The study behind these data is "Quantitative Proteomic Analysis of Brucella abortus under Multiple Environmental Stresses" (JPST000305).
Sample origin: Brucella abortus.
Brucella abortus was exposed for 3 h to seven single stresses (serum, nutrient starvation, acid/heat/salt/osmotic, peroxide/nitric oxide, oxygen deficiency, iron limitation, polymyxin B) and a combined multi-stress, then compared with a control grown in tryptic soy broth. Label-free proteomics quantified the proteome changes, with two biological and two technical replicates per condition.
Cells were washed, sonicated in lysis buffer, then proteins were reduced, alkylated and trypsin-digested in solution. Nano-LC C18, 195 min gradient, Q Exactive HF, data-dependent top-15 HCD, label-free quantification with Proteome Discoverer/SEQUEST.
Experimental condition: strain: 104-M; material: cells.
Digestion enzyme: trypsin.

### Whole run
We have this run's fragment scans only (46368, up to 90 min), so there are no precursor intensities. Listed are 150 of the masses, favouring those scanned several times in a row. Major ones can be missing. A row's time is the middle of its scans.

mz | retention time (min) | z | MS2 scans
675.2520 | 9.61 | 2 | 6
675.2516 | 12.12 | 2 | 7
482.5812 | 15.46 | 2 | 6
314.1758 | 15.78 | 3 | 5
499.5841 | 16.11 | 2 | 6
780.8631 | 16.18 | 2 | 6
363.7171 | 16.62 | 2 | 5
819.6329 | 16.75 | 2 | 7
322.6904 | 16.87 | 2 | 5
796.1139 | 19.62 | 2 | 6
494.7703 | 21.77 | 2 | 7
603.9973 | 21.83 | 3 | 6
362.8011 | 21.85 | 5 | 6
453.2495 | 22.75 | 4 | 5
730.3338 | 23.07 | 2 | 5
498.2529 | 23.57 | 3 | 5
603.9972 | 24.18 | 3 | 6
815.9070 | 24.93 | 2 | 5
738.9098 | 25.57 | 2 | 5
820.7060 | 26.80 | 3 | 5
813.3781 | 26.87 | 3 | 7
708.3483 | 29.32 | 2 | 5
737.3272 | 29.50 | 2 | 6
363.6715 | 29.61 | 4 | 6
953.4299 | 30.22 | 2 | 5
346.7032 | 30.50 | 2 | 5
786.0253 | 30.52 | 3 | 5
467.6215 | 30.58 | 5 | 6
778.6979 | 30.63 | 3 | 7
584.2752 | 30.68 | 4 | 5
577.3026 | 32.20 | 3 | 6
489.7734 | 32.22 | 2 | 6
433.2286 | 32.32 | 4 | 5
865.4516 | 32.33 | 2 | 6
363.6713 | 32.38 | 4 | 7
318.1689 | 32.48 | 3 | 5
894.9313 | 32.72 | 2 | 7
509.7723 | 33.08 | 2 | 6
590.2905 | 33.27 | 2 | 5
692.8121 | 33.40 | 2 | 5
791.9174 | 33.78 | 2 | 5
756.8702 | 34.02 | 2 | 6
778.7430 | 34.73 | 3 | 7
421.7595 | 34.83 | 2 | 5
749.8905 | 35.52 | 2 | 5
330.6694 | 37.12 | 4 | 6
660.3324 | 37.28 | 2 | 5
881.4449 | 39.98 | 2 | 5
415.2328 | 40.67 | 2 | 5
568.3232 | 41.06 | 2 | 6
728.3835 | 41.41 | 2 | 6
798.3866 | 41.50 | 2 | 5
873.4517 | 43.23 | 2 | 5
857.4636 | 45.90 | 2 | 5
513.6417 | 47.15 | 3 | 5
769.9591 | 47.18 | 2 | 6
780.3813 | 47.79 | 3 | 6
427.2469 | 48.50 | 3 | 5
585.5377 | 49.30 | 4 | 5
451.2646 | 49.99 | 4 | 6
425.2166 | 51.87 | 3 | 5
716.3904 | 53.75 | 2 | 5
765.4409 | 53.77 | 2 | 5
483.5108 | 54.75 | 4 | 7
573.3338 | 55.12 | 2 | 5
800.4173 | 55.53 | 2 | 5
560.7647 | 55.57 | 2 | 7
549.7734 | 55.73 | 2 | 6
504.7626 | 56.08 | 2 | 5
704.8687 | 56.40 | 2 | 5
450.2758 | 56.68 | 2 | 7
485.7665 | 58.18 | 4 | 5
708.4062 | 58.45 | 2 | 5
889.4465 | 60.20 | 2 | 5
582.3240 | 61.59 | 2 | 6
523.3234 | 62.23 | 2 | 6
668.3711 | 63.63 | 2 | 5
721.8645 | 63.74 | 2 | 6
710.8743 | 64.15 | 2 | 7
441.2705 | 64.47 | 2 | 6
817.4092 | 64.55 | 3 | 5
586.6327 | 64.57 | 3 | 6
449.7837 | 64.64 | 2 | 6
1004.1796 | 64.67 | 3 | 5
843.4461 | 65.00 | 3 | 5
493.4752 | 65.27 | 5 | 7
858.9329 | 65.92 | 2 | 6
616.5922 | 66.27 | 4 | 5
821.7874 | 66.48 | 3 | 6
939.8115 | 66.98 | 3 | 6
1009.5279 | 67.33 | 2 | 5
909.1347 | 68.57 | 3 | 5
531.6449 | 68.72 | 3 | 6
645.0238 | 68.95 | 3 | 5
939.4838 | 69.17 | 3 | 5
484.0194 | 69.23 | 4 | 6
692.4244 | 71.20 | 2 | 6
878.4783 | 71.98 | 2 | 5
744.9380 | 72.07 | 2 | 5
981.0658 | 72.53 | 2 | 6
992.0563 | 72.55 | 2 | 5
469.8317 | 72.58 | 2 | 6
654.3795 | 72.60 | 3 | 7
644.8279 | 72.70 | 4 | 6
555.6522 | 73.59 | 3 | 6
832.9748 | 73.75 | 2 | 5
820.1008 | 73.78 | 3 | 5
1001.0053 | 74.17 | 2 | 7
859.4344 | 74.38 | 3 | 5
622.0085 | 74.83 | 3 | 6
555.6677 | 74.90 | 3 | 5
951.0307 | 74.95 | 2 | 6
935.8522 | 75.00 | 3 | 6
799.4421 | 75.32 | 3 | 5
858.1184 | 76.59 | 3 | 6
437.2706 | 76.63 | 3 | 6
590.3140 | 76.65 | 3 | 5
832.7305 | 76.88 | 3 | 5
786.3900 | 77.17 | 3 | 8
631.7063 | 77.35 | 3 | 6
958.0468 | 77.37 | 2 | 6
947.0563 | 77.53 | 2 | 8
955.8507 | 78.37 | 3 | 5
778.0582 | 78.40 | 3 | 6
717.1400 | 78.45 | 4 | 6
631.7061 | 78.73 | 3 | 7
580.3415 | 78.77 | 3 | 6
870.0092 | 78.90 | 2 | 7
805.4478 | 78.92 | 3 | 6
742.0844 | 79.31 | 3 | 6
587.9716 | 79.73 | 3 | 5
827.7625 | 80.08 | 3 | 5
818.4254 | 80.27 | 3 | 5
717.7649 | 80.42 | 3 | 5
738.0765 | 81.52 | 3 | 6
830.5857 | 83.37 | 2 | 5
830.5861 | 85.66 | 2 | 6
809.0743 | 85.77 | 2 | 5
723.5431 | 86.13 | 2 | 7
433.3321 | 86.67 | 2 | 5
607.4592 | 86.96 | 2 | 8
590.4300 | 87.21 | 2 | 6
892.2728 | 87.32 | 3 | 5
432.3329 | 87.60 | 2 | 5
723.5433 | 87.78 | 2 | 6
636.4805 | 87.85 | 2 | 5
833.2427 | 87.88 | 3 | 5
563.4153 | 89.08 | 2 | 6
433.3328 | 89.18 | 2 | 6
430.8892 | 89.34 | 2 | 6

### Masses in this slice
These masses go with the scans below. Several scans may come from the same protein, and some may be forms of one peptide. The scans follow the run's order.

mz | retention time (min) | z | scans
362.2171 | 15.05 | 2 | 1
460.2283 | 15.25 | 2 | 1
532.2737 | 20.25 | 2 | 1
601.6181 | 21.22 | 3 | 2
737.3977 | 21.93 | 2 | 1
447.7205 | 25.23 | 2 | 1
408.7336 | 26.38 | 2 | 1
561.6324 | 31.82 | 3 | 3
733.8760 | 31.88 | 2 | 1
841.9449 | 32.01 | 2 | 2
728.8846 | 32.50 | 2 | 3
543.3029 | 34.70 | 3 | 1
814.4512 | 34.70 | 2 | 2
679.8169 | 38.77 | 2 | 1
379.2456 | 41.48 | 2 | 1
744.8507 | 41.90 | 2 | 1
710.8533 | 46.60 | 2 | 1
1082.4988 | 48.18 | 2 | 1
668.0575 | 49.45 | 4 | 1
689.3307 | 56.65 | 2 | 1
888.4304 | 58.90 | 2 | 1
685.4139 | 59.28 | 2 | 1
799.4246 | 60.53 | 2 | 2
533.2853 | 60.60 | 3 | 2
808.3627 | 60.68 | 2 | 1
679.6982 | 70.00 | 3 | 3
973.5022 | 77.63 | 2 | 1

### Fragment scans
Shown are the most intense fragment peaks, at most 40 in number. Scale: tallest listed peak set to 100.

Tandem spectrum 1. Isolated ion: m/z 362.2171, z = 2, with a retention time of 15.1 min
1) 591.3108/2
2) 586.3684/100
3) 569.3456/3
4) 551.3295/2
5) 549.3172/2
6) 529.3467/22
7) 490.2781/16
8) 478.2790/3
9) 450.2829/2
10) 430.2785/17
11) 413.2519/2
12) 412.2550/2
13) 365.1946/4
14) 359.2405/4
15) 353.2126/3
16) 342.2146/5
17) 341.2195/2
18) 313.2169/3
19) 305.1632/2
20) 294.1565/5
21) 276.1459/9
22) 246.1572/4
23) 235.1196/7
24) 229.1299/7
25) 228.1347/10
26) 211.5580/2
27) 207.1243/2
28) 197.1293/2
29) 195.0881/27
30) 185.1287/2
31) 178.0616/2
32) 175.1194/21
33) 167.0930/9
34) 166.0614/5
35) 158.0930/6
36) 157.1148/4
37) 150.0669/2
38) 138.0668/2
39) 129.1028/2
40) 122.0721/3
Ions assigned: y_6 586.3684; b_2 195.0881; y_5 529.3467; y_1 175.1194; y_4 430.2785; int GVA 228.1347; b_3-H2O 276.1459; a_2 167.0930; y_2-NH3 229.1299; y_1-NH3 158.0930; b_3 294.1565; y_3-NH3 342.2146; b_4 365.1946; y_2 246.1572; y_3 359.2405; b_5 478.2790; precursor-H2O²⁺ 353.2126; y_6-NH3 569.3456; y_4-NH3 413.2519; int GVAL 341.2195; int AL 185.1287; a_5 450.2829; b_6 549.3172
Ranked matches:
- HGVALAR (99%)
Protein: Homoserine dehydrogenase (hom, Q57CM2)

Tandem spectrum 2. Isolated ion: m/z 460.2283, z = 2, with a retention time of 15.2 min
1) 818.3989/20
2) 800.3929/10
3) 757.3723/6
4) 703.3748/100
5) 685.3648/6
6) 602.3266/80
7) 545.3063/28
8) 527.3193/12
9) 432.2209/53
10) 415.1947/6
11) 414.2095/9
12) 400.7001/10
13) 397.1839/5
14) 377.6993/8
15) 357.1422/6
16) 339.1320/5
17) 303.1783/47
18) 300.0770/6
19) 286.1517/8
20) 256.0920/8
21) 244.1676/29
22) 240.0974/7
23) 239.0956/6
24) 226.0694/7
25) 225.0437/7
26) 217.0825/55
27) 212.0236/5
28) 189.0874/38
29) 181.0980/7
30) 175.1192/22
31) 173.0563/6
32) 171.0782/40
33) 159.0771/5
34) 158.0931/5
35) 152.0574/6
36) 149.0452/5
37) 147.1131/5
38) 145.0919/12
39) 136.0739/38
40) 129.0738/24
Ions assigned: y_6 703.3748; y_5 602.3266; b_2 217.0825; y_3 432.2209; y_2 303.1783; a_2 189.0874; y_4 545.3063; y_1 175.1192; y_7 818.3989; y_7-H2O 800.3929; y_7-H2O²⁺ 400.7001; y_3-H2O 414.2095; y_2-NH3 286.1517; b_4-H2O 357.1422; y_6-H2O 685.3648; y_3-NH3 415.1947; y_1-NH3 158.0931; int TG 159.0771
Ranked matches:
- TDTGIEQR (99%)
Protein: Homoserine dehydrogenase (hom, Q57CM2)

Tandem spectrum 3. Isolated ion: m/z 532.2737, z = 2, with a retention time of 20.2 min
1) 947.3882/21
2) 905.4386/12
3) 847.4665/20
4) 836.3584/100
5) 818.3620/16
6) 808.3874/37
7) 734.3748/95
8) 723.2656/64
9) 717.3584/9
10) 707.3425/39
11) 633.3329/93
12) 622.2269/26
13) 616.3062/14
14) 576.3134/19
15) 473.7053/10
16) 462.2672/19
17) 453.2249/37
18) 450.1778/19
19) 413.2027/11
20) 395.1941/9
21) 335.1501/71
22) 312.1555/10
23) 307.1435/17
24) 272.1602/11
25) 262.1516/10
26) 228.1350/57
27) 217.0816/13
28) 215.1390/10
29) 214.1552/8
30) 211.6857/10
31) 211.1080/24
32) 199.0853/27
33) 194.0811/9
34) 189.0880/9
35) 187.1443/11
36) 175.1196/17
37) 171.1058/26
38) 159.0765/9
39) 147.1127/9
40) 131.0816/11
Ions assigned: y_7 734.3748; y_6 633.3329; y_8 847.4665; y_5 576.3134; y_4 462.2672; y_1 175.1196; y_6-NH3 616.3062; b_2 217.0816; int LTG 272.1602; b_4-H2O 413.2027; y_2 262.1516; b_3-H2O 312.1555; a_2 189.0880; y_7-NH3 717.3584
Ranked matches:
- ESLTGNTVSR (99%)
Protein: Homoserine dehydrogenase (hom, Q57CM2)

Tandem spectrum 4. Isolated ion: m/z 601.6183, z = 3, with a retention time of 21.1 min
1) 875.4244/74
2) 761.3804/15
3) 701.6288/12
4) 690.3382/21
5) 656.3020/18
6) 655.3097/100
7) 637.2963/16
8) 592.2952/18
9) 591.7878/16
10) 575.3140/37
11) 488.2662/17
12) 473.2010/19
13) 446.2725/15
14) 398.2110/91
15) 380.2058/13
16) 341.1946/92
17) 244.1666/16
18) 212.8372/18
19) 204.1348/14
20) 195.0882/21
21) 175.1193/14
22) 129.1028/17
Ions assigned: -
Ranked matches: not identified

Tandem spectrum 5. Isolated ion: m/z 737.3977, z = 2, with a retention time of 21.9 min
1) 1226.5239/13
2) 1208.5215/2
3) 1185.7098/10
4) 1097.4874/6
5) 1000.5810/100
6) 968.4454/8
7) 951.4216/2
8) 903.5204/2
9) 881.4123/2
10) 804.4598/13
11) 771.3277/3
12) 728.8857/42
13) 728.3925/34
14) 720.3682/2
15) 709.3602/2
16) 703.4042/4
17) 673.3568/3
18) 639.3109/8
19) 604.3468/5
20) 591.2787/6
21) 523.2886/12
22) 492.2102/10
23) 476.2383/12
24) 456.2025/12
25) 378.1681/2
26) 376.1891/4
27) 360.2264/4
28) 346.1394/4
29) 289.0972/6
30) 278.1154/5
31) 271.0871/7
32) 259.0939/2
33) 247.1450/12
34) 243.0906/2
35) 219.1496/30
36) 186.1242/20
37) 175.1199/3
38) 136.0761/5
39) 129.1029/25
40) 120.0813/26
Ions assigned: y_10 1000.5810; precursor-NH3²⁺ 728.8857; precursor-H2O²⁺ 728.3925; int GK 186.1242; y_8 804.4598; b_4-H2O 456.2025; y_12 1185.7098; b_2-H2O 271.0871; b_2 289.0972; y_6 604.3468; y_7 703.4042; y_1 175.1199; y_13²⁺ 673.3568; y_9 903.5204
Ranked matches:
- QC(cam)GKPVTVTAVSAR (99%)
Protein: Homoserine dehydrogenase (hom, Q57CM2)
Further peaks fit a co-eluting peptide: FVEESNQYSNQK [z=2] - b_2 247.1450; b_3 376.1891; y_5 639.3109; y_7 881.4123; y_8 968.4454; y_9 1097.4874; y_10 1226.5239

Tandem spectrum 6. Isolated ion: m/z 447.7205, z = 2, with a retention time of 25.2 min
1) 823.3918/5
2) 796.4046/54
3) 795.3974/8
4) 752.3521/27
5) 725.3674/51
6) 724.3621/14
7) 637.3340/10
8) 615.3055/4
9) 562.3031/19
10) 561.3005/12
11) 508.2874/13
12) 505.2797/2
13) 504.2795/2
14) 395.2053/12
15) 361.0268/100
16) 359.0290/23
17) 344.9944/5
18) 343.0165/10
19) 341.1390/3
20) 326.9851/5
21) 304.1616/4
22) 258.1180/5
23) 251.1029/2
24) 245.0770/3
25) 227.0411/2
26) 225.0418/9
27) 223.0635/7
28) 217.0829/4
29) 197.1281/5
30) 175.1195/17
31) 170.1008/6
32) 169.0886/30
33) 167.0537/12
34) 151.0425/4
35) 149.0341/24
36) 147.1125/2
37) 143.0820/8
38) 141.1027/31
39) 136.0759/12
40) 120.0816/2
Ions assigned: y_6 752.3521; y_1 175.1195; y_4 508.2874; y_3 395.2053; immonium Y 136.0759; y_5 637.3340; b_2 143.0820; y_7 823.3918
Ranked matches:
- AADELGYR (99%)
Protein: Homoserine dehydrogenase (hom, Q57CM2)

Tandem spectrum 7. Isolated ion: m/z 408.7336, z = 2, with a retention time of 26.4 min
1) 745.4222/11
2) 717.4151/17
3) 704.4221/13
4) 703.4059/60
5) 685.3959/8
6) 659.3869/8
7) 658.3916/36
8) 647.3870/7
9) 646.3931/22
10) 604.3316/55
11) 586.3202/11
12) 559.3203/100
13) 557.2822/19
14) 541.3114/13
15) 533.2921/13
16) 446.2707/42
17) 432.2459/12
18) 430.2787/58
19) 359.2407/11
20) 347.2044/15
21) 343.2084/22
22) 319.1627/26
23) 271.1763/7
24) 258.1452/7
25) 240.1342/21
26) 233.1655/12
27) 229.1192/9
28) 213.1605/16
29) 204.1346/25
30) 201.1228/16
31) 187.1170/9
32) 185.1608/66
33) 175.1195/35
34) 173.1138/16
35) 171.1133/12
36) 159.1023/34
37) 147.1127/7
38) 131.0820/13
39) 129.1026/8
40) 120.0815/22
Ions assigned: y_5 559.3203; y_4 430.2787; y_6 658.3916; y_1 175.1195; b_3-H2O 240.1342; a_2 131.0820; y_5-H2O 541.3114; y_7 745.4222; y_3 359.2407; y_2-NH3 271.1763; b_3 258.1452
Ranked matches:
- ASVEAALR (99%)
Protein: Homoserine dehydrogenase (hom, Q57CM2)

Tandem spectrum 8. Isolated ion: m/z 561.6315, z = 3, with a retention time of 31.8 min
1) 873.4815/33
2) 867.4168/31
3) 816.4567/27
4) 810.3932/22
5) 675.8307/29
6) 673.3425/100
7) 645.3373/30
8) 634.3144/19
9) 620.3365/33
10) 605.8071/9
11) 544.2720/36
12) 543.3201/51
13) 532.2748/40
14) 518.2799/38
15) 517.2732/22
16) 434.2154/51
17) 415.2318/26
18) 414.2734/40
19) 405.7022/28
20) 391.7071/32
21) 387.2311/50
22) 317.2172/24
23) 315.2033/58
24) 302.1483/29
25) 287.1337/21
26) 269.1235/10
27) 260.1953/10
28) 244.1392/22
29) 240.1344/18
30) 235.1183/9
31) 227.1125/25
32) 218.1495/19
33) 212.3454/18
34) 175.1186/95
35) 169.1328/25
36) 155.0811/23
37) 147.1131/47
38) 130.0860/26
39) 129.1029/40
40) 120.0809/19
Ions assigned: b_6 673.3425; y_3 315.2033; b_8²⁺ 434.2154; y_1 147.1131; y_1-H2O 129.1029; b_10²⁺ 532.2748; y_6 620.3365; y_9 873.4815; b_8 867.4168; int PGF 302.1483; b_13-H2O²⁺ 675.8307; b_7²⁺ 405.7022; y_8 816.4567; y_1-NH3 130.0860; b_2-NH3 227.1125; int PG 155.0811; b_2 244.1392; b_7 810.3932; y_2 218.1495; b_12²⁺ 634.3144; immonium F 120.0809; b_11²⁺ 605.8071
Ranked matches:
- SRPGFQHGPVFGTPAK (99%)
Protein: Homoserine dehydrogenase (hom, Q57CM2)

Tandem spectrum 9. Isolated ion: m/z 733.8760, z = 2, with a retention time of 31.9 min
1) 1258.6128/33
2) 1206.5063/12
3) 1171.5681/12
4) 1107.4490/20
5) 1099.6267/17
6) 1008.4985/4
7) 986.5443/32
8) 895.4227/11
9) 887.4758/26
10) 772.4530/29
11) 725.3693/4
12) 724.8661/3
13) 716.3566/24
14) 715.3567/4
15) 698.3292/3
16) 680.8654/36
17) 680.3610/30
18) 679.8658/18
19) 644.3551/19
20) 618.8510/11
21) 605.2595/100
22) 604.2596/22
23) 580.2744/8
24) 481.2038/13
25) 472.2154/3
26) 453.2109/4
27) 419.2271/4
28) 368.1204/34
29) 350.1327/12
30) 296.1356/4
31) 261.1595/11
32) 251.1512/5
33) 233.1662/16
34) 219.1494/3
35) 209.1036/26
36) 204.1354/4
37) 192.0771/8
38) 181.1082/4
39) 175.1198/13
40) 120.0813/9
Ions assigned: b_3 368.1204; y_8 986.5443; y_6 772.4530; y_7 887.4758; y_5 644.3551; y_9 1099.6267; y_1 175.1198; b_4 481.2038; y_10²⁺ 618.8510; b_5 580.2744; a_4 453.2109; precursor-NH3²⁺ 725.3693; precursor-H2O²⁺ 724.8661
Ranked matches:
- DDHLVDKPQMIR (99%)
Protein: Homoserine dehydrogenase (hom, Q57CM2)
Further peaks fit a co-eluting peptide: AHSYINTYNVER [z=2] - b_2 209.1036; b_3 296.1356; y_7 895.4227; y_9 1171.5681; y_10 1258.6128

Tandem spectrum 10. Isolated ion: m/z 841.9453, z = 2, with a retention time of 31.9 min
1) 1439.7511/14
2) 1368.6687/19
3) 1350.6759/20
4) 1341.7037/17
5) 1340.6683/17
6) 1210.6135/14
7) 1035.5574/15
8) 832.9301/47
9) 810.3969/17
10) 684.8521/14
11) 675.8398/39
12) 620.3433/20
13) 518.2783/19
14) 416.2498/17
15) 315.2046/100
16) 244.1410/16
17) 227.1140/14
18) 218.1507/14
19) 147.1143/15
Same neutral mass as scan 8, at another charge and at about the same time. Recurring here: scan 8's b_2, b_7, y_1, y_2, y_3 and y_6.
Ions assigned: y_3 315.2046; precursor-H2O²⁺ 832.9301; b_13-H2O²⁺ 675.8398; b_13-H2O 1350.6759; y_6 620.3433; b_13 1368.6687; b_7 810.3969; y_4 416.2498; b_2 244.1410; y_1 147.1143; b_2-NH3 227.1140; y_2 218.1507; y_14 1439.7511; b_13²⁺ 684.8521; b_11 1210.6135
Ranked matches:
- SRPGFQHGPVFGTPAK (99%)
Protein: Homoserine dehydrogenase (hom, Q57CM2)

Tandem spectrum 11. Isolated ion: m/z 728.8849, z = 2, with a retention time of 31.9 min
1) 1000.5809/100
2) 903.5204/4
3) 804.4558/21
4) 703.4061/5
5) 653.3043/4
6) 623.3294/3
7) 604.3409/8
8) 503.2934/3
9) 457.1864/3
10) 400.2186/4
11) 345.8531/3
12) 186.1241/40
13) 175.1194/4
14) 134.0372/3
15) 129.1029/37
Relative to scan 5, this peptide measures about 17.03 Da lighter. Recurring here: that scan's y_1, y_6, y_7, y_8, y_9 and y_10.
Ions assigned: y_10 1000.5809; int GK 186.1241; y_8 804.4558; y_6 604.3409; y_7 703.4061; y_1 175.1194; b_6 653.3043; y_9 903.5204; b_4 457.1864; y_5 503.2934
Ranked matches:
- (pyro)-QC(cam)GKPVTVTAVSAR (99%)
Protein: Homoserine dehydrogenase (hom, Q57CM2)

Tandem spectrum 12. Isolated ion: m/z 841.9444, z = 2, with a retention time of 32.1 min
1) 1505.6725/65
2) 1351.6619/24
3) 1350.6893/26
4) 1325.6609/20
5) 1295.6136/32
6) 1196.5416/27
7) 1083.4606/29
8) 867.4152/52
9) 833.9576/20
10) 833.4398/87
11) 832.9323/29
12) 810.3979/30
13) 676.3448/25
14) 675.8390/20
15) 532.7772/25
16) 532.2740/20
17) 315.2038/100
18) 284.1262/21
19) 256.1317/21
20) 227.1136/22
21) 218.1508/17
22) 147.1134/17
The same neutral mass as scan 8, in a different charge state and at about the same time. The peaks in common include scan 8's b_7, b_8, b_10²⁺, y_1, y_2 and y_3.
Ions assigned: y_3 315.2038; precursor-NH3²⁺ 833.4398; b_8 867.4152; b_7 810.3979; precursor-H2O²⁺ 832.9323; b_13-H2O 1350.6893; b_13-H2O²⁺ iso1 676.3448; b_10²⁺ iso1 532.7772; b_13-NH3 1351.6619; b_2-NH3 227.1136; int GTP 256.1317; y_13-NH3 1325.6609; b_10²⁺ 532.2740; b_13-H2O²⁺ 675.8390; y_1 147.1134; y_2 218.1508
Ranked matches:
- SRPGFQHGPVFGTPAK (90%)
Protein: Homoserine dehydrogenase (hom, Q57CM2)

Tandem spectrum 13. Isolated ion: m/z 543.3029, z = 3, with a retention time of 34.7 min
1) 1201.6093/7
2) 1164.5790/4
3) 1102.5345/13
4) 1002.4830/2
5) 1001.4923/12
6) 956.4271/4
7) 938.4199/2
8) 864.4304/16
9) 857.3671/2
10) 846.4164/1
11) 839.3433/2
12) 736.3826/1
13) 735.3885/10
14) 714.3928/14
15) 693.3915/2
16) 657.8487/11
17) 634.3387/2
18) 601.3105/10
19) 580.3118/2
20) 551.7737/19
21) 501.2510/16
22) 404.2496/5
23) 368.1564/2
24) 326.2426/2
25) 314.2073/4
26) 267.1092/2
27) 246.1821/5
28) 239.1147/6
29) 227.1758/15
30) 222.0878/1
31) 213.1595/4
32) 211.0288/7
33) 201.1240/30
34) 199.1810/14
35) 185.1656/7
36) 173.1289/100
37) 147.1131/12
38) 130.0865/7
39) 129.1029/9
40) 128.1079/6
Ions assigned: a_2 173.1289; b_2 201.1240; y_10²⁺ 551.7737; y_9²⁺ 501.2510; y_8 864.4304; int IL 227.1758; y_13²⁺ 714.3928; int IL-CO 199.1810; y_10 1102.5345; y_1 147.1131; y_9 1001.4923; y_12²⁺ 657.8487; y_11²⁺ 601.3105; y_7 735.3885; y_1-H2O 129.1029; y_1-NH3 130.0865; int VI-CO 185.1656; y_11 1201.6093; int TH 239.1147; y_4 404.2496; y_2 246.1821; b_3 314.2073; int VI 213.1595; int VIL 326.2426; int HE 267.1092; int THE 368.1564; y_6 634.3387; y_8-H2O 846.4164
Ranked matches:
- TVILVTHETTESAVK (99%)
Protein: Homoserine dehydrogenase (hom, Q57CM2)

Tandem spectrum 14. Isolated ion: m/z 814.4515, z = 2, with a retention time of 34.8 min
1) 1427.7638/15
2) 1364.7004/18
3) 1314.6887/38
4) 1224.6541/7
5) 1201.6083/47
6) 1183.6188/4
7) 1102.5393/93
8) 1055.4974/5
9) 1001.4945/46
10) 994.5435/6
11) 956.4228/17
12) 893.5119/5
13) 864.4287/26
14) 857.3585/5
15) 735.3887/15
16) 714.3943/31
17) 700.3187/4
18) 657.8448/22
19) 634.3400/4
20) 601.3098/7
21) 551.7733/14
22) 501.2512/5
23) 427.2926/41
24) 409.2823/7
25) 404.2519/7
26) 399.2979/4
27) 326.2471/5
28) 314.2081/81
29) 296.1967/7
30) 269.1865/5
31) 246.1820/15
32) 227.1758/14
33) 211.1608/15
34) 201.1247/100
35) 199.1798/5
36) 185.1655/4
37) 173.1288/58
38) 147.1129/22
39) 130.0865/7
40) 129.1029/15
The same neutral mass as scan 13, at another charge and at about the same time. Recurring here: that scan's y_9, y_9²⁺, y_10, y_10²⁺, y_11, y_11²⁺, y_12²⁺ and y_13²⁺.
Ions assigned: b_2 201.1247; y_10 1102.5393; b_3 314.2081; a_2 173.1288; y_11 1201.6083; y_9 1001.4945; b_4 427.2926; y_12 1314.6887; y_13²⁺ 714.3943; y_8 864.4287; y_1 147.1129; y_12²⁺ 657.8448; b_13-H2O 1364.7004; y_2 246.1820; y_13 1427.7638; y_7 735.3887; y_1-H2O 129.1029; y_10²⁺ 551.7733; int IL 227.1758; b_3-H2O 296.1967; b_4-H2O 409.2823; y_11²⁺ 601.3098; y_1-NH3 130.0865; y_4 404.2519; b_11 1224.6541; b_9 994.5435; b_8 893.5119; int VIL 326.2471; y_9²⁺ 501.2512; int IL-CO 199.1798; a_4 399.2979; y_11-H2O 1183.6188; y_6 634.3400
Ranked matches:
- TVILVTHETTESAVK (99%)
Protein: Homoserine dehydrogenase (hom, Q57CM2)

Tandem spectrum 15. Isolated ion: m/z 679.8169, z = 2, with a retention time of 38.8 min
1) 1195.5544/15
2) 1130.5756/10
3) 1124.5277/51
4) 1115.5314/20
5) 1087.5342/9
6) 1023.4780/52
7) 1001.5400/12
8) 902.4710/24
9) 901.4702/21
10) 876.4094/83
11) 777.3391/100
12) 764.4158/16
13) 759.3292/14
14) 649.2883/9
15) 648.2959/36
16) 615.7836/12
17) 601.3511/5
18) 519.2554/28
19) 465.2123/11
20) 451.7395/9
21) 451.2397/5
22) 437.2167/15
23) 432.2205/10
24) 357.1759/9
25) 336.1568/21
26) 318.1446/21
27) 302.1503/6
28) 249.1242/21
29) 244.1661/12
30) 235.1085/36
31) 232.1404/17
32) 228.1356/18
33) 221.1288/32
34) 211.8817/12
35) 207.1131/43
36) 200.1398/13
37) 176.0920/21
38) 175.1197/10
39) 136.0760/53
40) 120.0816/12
Ions assigned: y_7 777.3391; y_8 876.4094; immonium Y 136.0760; y_9 1023.4780; y_10 1124.5277; a_2 207.1131; y_6 648.2959; b_2 235.1085; int TF-CO 221.1288; y_5 519.2554; b_3 336.1568; int TF 249.1242; b_3-H2O 318.1446; y_2 232.1404; y_11 1195.5544; y_7-H2O 759.3292; immonium F 120.0816; b_4-H2O 465.2123; y_4 432.2205; y_1 175.1197
Ranked matches:
- YATFVEESAEGR (99%)
Protein: Methyltransferase (BruAb2_0202, Q579N8)

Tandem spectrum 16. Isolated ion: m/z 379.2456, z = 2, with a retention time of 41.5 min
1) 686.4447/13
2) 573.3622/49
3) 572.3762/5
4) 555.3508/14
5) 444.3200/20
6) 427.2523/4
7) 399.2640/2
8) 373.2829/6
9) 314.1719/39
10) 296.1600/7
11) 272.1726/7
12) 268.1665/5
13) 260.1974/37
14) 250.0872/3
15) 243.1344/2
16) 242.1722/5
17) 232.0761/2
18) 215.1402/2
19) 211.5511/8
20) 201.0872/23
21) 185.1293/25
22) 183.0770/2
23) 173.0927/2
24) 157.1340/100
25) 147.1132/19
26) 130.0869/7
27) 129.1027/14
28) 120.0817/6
Ions assigned: a_2 157.1340; y_5 573.3622; b_3 314.1719; y_2 260.1974; b_2 185.1293; int EA 201.0872; y_4 444.3200; y_1 147.1132; y_1-H2O 129.1027; y_5-H2O 555.3508; y_6 686.4447; y_1-NH3 130.0869; b_3-H2O 296.1600; y_3 373.2829; int LE 243.1344; int LE-CO 215.1402; int EA-H2O 183.0770; int EA-CO 173.0927
Ranked matches:
- ALEAILK (99%)
Protein: Homoserine dehydrogenase (hom, Q57CM2)

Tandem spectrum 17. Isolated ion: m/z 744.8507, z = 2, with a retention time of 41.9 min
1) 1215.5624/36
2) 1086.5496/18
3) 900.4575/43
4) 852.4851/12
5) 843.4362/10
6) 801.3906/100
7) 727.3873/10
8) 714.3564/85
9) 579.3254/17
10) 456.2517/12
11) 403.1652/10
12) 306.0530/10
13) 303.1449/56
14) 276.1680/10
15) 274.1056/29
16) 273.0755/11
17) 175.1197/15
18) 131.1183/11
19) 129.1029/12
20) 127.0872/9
Ions assigned: y_8 801.3906; y_7 714.3564; y_9 900.4575; y_11 1215.5624; y_10 1086.5496; y_1 175.1197; b_3 403.1652
Ranked matches:
- LC(cam)EWVSPGEAANR (99%)
Protein: MutT/nudix family protein (BruAb1_1050, Q57D85)

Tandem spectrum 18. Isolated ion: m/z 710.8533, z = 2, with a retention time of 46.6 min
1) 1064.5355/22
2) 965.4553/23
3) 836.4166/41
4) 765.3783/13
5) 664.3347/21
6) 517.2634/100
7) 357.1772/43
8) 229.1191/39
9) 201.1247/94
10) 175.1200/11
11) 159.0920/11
Ions assigned: y_5 517.2634; a_2 201.1247; b_3 357.1772; y_8 836.4166; b_2 229.1191; y_9 965.4553; y_10 1064.5355; y_6 664.3347; y_7 765.3783
Ranked matches:
- DIQVEATFPDGTK (99%)
Protein: Urease subunit gamma 1 (ureA1, P0C121)

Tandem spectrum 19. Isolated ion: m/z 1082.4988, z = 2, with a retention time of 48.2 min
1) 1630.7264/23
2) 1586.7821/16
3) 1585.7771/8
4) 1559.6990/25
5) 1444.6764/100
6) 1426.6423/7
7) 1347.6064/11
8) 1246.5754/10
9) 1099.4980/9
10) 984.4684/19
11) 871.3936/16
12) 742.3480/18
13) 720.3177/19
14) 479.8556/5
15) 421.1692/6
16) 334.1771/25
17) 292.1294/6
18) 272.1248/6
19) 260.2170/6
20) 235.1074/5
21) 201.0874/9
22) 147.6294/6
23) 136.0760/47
Ions assigned: y_13 1444.6764; immonium Y 136.0760; y_14 1559.6990; b_3 334.1771; y_15 1630.7264; y_9 984.4684; b_7 720.3177; y_7 742.3480; y_8 871.3936; y_12 1347.6064; y_11 1246.5754; y_10 1099.4980; int AE 201.0874; y_13-H2O 1426.6423; int GYA 292.1294; int GYAE 421.1692; int AEA 272.1248; int YA 235.1074
Ranked matches:
- LGYAEADPTFDIEGNDTAHK (99%)
Protein: Homoserine dehydrogenase (hom, Q57CM2)

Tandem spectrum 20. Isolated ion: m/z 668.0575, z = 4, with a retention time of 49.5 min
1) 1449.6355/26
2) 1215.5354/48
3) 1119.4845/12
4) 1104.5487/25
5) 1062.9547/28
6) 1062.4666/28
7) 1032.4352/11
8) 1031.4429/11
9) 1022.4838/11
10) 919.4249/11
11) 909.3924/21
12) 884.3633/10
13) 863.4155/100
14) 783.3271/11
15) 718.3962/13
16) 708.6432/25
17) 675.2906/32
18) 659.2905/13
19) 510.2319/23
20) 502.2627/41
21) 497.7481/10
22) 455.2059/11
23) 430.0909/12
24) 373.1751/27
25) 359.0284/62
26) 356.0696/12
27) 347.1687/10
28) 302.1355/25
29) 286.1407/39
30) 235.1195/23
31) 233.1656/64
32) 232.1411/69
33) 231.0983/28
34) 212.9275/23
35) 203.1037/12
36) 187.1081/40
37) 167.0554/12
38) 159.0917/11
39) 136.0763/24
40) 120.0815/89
Ions assigned: -
Ranked matches: unassigned

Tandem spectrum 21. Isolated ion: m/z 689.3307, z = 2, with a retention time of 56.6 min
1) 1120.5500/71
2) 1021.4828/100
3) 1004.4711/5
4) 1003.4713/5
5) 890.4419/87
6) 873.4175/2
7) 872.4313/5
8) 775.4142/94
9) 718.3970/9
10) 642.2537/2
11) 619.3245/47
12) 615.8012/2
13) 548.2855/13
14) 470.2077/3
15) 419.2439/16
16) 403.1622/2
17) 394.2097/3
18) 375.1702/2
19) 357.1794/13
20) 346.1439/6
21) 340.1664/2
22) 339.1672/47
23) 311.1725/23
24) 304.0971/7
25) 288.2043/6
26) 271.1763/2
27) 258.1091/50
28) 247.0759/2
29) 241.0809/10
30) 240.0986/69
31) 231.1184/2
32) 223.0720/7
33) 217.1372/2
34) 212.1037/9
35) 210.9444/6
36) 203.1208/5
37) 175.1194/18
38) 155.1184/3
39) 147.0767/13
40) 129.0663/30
Ions assigned: y_9 1021.4828; y_7 775.4142; y_8 890.4419; y_10 1120.5500; b_2-H2O 240.0986; b_2 258.1091; y_5 619.3245; b_3-H2O 339.1672; y_1 175.1194; y_3 419.2439; b_3 357.1794; y_4 548.2855; b_2-NH3 241.0809; y_6 718.3970; int MDG 304.0971; int VMD 346.1439; y_2 288.2043; y_8-H2O 872.4313; int VM-CO 203.1208; y_9-H2O iso1 1004.4711; y_9-H2O 1003.4713; b_4-H2O 470.2077; y_8-NH3 873.4175; int VMDG 403.1622; b_6-H2O 642.2537; y_11-H2O²⁺ 615.8012; int MD 247.0759; y_2-NH3 271.1763; int VM 231.1184
Ranked matches:
- EQVMDGVAEMIR (99%)
Protein: Urease subunit gamma 1 (ureA1, P0C121)

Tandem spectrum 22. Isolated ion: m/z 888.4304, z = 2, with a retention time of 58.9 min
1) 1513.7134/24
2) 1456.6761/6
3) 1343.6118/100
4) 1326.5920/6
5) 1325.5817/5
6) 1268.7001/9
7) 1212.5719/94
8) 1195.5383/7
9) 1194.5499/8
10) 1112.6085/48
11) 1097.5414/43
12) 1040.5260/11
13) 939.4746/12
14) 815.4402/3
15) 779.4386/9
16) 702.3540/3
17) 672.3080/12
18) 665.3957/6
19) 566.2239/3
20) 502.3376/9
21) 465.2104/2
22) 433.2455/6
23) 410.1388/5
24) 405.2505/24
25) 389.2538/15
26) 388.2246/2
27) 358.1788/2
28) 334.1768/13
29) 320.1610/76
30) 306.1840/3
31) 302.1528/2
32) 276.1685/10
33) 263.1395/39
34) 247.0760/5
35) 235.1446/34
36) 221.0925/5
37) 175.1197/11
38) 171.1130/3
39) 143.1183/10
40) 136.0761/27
Ions assigned: y_11 1343.6118; y_10 1212.5719; b_3 320.1610; y_9 1097.5414; b_2 263.1395; a_2 235.1446; immonium Y 136.0761; a_4 405.2505; y_13 1513.7134; y_3 389.2538; int YGI 334.1768; y_11²⁺ 672.3080; y_7 939.4746; y_8 1040.5260; y_1 175.1197; y_2 276.1685; int GI-CO 143.1183; y_4 502.3376; y_6 779.4386; y_10-H2O 1194.5499; y_10-NH3 1195.5383; y_5 665.3957; y_11-NH3 1326.5920; b_4 433.2455; int YG 221.0925; int MN(deam) 247.0760; int GI 171.1130; b_3-H2O 302.1528
Ranked matches:
- VYGIMN(deam)GTC(cam)NYILTR (99%)
Protein: Homoserine dehydrogenase (hom, Q57CM2)

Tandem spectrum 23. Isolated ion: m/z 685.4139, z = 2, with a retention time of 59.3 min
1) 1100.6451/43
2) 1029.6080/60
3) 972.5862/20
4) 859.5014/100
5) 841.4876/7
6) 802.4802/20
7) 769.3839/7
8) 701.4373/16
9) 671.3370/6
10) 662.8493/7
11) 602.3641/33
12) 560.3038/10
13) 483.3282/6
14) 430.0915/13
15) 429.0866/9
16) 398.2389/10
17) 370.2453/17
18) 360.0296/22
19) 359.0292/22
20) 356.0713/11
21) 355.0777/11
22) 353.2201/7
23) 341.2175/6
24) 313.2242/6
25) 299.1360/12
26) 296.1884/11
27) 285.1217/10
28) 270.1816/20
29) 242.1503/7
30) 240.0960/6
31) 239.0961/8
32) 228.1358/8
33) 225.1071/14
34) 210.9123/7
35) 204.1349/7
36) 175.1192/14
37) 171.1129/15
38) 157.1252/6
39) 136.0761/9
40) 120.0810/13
Ions assigned: y_9 859.5014; y_11 1029.6080; y_12 1100.6451; y_6 602.3641; y_10 972.5862; y_8 802.4802; b_3 270.1816; y_3-NH3 370.2453; y_7 701.4373; b_2 171.1129; y_1 175.1192; b_5 398.2389; int GVA 228.1358; int AGL 242.1503; y_9-H2O 841.4876; b_4 341.2175; a_4 313.2242
Ranked matches:
- IGVAGLGTVGASVLR (99%)
Protein: Homoserine dehydrogenase (hom, Q57CM2)

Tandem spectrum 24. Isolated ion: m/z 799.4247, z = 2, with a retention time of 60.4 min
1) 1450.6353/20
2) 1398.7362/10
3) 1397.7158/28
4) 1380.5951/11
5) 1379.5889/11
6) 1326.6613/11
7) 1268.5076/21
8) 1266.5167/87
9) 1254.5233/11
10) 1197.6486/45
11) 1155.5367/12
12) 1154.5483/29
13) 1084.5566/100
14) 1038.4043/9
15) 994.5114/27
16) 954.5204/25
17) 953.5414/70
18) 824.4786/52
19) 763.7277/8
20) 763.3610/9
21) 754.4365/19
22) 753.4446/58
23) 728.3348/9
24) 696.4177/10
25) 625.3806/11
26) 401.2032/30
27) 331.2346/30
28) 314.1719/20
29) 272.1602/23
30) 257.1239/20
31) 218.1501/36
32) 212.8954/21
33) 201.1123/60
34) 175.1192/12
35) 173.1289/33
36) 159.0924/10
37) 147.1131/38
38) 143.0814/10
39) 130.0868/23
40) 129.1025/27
Ions assigned: y_10 1084.5566; y_7 753.4446; y_8 824.4786; y_11 1197.6486; a_2 173.1289; b_4 401.2032; y_13 1397.7158; b_3 272.1602; int AEL 314.1719; y_1 175.1192; y_12 1326.6613; y_5 625.3806; y_6 696.4177
Ranked matches:
- TVAELMEAGAHVITR (99%)
Protein: Urease subunit gamma 1 (ureA1, P0C121)

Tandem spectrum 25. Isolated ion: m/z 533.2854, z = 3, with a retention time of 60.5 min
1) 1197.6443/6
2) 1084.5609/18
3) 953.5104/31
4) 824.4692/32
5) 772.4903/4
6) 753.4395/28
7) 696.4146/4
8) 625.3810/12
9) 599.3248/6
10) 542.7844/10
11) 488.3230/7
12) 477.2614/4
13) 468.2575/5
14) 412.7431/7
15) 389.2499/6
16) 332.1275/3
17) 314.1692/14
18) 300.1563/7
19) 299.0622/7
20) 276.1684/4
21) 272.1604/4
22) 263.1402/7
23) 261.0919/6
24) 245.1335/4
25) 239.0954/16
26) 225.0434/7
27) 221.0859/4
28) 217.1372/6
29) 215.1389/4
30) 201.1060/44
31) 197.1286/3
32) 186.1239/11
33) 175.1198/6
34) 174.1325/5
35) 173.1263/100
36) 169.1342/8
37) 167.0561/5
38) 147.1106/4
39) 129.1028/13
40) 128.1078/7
The same neutral mass as scan 24, in a different charge state and at about the same time. Shared peaks include that scan's b_3, y_1, y_5, y_6, y_7, y_8, y_10 and y_11.
Ions assigned: a_2 173.1263; y_8 824.4692; y_9 953.5104; y_7 753.4395; y_10 1084.5609; y_5 625.3810; y_3-H2O²⁺ 186.1239; y_10²⁺ 542.7844; y_8²⁺ 412.7431; int VAE 300.1563; y_4 488.3230; y_3 389.2499; int ME 261.0919; y_11²⁺ 599.3248; y_1 175.1198; y_11 1197.6443; int LM-CO 217.1372; y_9-H2O²⁺ 468.2575; int LM 245.1335; int IT 215.1389; b_3 272.1604; y_2 276.1684; y_9²⁺ 477.2614; y_6 696.4146; int MEA 332.1275; int IT-H2O 197.1286
Ranked matches:
- TVAELMEAGAHVITR (99%)
Protein: Urease subunit gamma 1 (ureA1, P0C121)

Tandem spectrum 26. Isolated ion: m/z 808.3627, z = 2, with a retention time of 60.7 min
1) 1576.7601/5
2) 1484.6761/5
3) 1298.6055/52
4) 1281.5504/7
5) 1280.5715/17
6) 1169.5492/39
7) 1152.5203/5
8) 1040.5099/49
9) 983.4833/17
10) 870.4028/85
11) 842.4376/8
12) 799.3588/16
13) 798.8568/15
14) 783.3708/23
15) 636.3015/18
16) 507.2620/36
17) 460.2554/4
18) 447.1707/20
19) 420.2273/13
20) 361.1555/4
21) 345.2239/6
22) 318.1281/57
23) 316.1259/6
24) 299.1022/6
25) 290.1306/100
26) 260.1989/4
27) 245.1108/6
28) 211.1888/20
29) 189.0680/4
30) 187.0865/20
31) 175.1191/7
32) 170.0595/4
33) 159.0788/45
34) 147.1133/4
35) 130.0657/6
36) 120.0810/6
Ions assigned: a_2 290.1306; y_7 870.4028; b_2 318.1281; y_11 1298.6055; y_9 1040.5099; y_10 1169.5492; y_4 507.2620; y_6 783.3708; b_3 447.1707; y_5 636.3015; y_8 983.4833; y_11-H2O 1280.5715; precursor-H2O²⁺ 799.3588; y_3 420.2273; immonium F 120.0810; y_12 1484.6761; y_10-NH3 1152.5203; y_2 260.1989; int SC(cam)L 361.1555; y_1 147.1133
Ranked matches:
- MWEEGISFESC(cam)LK (99%)
Protein: Homoserine dehydrogenase (hom, Q57CM2)

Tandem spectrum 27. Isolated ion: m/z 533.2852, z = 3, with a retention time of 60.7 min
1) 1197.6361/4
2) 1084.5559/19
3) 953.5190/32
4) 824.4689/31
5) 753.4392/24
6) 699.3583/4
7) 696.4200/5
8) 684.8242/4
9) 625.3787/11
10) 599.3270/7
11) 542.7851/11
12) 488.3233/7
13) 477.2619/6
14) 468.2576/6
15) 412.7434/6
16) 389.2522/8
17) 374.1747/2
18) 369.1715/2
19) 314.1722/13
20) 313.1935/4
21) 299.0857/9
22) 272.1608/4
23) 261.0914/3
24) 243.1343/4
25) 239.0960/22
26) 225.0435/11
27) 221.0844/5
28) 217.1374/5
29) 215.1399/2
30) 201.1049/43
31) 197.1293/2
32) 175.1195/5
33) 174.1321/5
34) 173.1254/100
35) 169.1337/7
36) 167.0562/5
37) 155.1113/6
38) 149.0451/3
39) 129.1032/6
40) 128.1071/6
The same precursor as scan 25 and at about the same time. Shared peaks include scan 25's y_8, y_8²⁺, y_9, y_9²⁺, y_10, y_10²⁺, y_11 and y_11²⁺.
Ions assigned: a_2 173.1254; y_9 953.5190; y_8 824.4689; y_7 753.4392; y_10 1084.5559; int AEL 314.1722; y_10²⁺ 542.7851; y_5 625.3787; y_3 389.2522; y_11²⁺ 599.3270; y_4 488.3233; y_9²⁺ 477.2619; y_9-H2O²⁺ 468.2576; y_8²⁺ 412.7434; y_6 696.4200; y_1 175.1195; y_5²⁺ 313.1935; b_3 272.1608; y_13²⁺ 699.3583; y_11 1197.6361; int EL 243.1343; int ME 261.0914; int IT-H2O 197.1293; int IT 215.1399; int ELM 374.1747
Ranked matches:
- TVAELMEAGAHVITR (99%)
Protein: Urease subunit gamma 1 (ureA1, P0C121)

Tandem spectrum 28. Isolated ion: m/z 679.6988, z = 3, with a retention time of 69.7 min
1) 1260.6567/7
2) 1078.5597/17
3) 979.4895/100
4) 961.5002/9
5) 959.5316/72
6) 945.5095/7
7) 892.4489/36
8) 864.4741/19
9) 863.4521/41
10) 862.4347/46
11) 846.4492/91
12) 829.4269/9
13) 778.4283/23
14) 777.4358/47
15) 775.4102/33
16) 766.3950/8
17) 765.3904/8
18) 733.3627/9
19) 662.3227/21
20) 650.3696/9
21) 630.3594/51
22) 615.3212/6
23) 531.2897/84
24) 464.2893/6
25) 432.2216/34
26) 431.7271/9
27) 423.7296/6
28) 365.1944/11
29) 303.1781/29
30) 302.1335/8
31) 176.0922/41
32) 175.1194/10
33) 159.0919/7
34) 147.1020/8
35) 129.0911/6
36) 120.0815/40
Ions assigned: y_9 979.4895; b_8 846.4492; y_5 531.2897; b_9 959.5316; y_6 630.3594; y_7 777.4358; immonium F 120.0815; y_8 892.4489; y_4 432.2216; b_7 775.4102; y_3 303.1781; b_6 662.3227; y_10 1078.5597; b_3 365.1944; y_1 175.1194; b_8-NH3 829.4269; int VSD 302.1335; b_12 1260.6567; b_8²⁺ 423.7296
Ranked matches:
- LNHPEAIALVSDFVVEGAR (99%)
Protein: Urease subunit gamma 1 (ureA1, P0C121)

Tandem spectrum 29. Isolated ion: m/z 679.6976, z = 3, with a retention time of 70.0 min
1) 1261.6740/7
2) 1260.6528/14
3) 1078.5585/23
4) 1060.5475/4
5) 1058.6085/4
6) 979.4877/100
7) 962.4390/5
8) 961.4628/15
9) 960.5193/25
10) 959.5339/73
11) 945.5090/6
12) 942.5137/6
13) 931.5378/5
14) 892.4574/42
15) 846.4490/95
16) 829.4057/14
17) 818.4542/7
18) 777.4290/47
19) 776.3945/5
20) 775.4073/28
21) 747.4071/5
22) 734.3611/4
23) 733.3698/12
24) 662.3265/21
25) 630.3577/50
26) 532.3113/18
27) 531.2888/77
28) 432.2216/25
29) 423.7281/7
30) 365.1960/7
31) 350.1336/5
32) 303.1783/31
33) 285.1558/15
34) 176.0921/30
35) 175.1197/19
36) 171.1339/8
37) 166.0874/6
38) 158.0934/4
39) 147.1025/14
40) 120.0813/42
The same precursor as scan 28 and at about the same time. Recurring here: that scan's y_3, y_4, y_5, y_6, y_7, y_8, y_9 and y_10.
Ions assigned: y_9 979.4877; b_8 846.4490; y_5 531.2888; b_9 959.5339; y_6 630.3577; y_7 777.4290; y_8 892.4574; immonium F 120.0813; y_3 303.1783; b_7 775.4073; y_4 432.2216; y_10 1078.5585; b_6 662.3265; y_1 175.1197; b_12 1260.6528; b_8²⁺ 423.7281; b_3 365.1960; a_8 818.4542; b_9-NH3 942.5137; int SDF 350.1336; a_9 931.5378; y_10-H2O 1060.5475; b_10 1058.6085; y_1-NH3 158.0934
Ranked matches:
- LNHPEAIALVSDFVVEGAR (99%)
Protein: Urease subunit gamma 1 (ureA1, P0C121)

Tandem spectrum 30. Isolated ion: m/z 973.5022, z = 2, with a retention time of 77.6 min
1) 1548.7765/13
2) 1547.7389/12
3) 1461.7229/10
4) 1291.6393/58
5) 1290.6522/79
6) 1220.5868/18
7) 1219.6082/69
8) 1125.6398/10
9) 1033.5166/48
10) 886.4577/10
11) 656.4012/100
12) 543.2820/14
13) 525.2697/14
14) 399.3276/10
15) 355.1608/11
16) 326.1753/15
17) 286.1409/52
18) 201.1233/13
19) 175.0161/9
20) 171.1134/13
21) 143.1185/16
Ions assigned: y_6 656.4012; y_11 1290.6522; y_10 1219.6082; b_3 286.1409; y_9 1033.5166; a_2 143.1185; int PVE 326.1753; b_6 543.2820; b_6-H2O 525.2697; b_2 171.1134; y_2-NH3 201.1233; y_8 886.4577
Ranked matches:
- GIDLSGIAWFDDPVELAK (90%)
Protein: Homoserine dehydrogenase (hom, Q57CM2)

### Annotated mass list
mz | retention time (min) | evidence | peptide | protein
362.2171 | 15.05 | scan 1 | HGVALAR | hom
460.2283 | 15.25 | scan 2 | TDTGIEQR | hom
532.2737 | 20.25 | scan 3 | ESLTGNTVSR | hom
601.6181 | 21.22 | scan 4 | unlabelled | -
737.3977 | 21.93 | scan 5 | QC(cam)GKPVTVTAVSAR | hom
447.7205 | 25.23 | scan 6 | AADELGYR | hom
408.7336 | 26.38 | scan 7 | ASVEAALR | hom
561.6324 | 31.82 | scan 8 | SRPGFQHGPVFGTPAK | hom
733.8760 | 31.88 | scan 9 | DDHLVDKPQMIR | hom
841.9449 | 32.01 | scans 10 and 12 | SRPGFQHGPVFGTPAK | hom
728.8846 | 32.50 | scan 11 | (pyro)-QC(cam)GKPVTVTAVSAR | hom
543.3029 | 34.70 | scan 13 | TVILVTHETTESAVK | hom
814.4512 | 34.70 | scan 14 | TVILVTHETTESAVK | hom
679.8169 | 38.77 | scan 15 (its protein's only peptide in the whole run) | YATFVEESAEGR | Methyltransferase (Q579N8) (rests on one peptide)
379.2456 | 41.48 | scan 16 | ALEAILK | hom
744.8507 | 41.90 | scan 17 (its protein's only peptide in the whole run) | LC(cam)EWVSPGEAANR | MutT/nudix family protein (Q57D85) (rests on one peptide)
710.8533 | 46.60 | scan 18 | DIQVEATFPDGTK | ureA1
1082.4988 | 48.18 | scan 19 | LGYAEADPTFDIEGNDTAHK | hom
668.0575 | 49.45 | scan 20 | unlabelled | -
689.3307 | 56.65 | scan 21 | EQVMDGVAEMIR | ureA1
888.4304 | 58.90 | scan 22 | VYGIMN(deam)GTC(cam)NYILTR | hom
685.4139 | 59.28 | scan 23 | IGVAGLGTVGASVLR | hom
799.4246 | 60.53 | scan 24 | TVAELMEAGAHVITR | ureA1
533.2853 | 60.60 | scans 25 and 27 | TVAELMEAGAHVITR | ureA1
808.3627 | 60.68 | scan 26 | MWEEGISFESC(cam)LK | hom
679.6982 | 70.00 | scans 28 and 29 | LNHPEAIALVSDFVVEGAR | ureA1
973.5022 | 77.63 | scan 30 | GIDLSGIAWFDDPVELAK | hom

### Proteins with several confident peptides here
- Scans 1, 2, 3, 5, 6, 7, 8, 9, 10, 11, 12, 13, 14, 16, 19, 22, 23, 26 and 30: 15 peptides of Homoserine dehydrogenase (hom, Q57CM2). These scans cover residues 7-21, 33-46, 53-70, 90-97, 113-119, 146-183, 188-207, 240-247, 257-264, 322-337, 400-414 and 416-434 of its 439 residues.
- Scans 18, 21, 24, 25, 27, 28 and 29: 4 peptides of Urease subunit gamma 1 (ureA1, P0C121). These scans cover residues 30-48 and 52-91 of its 100 residues.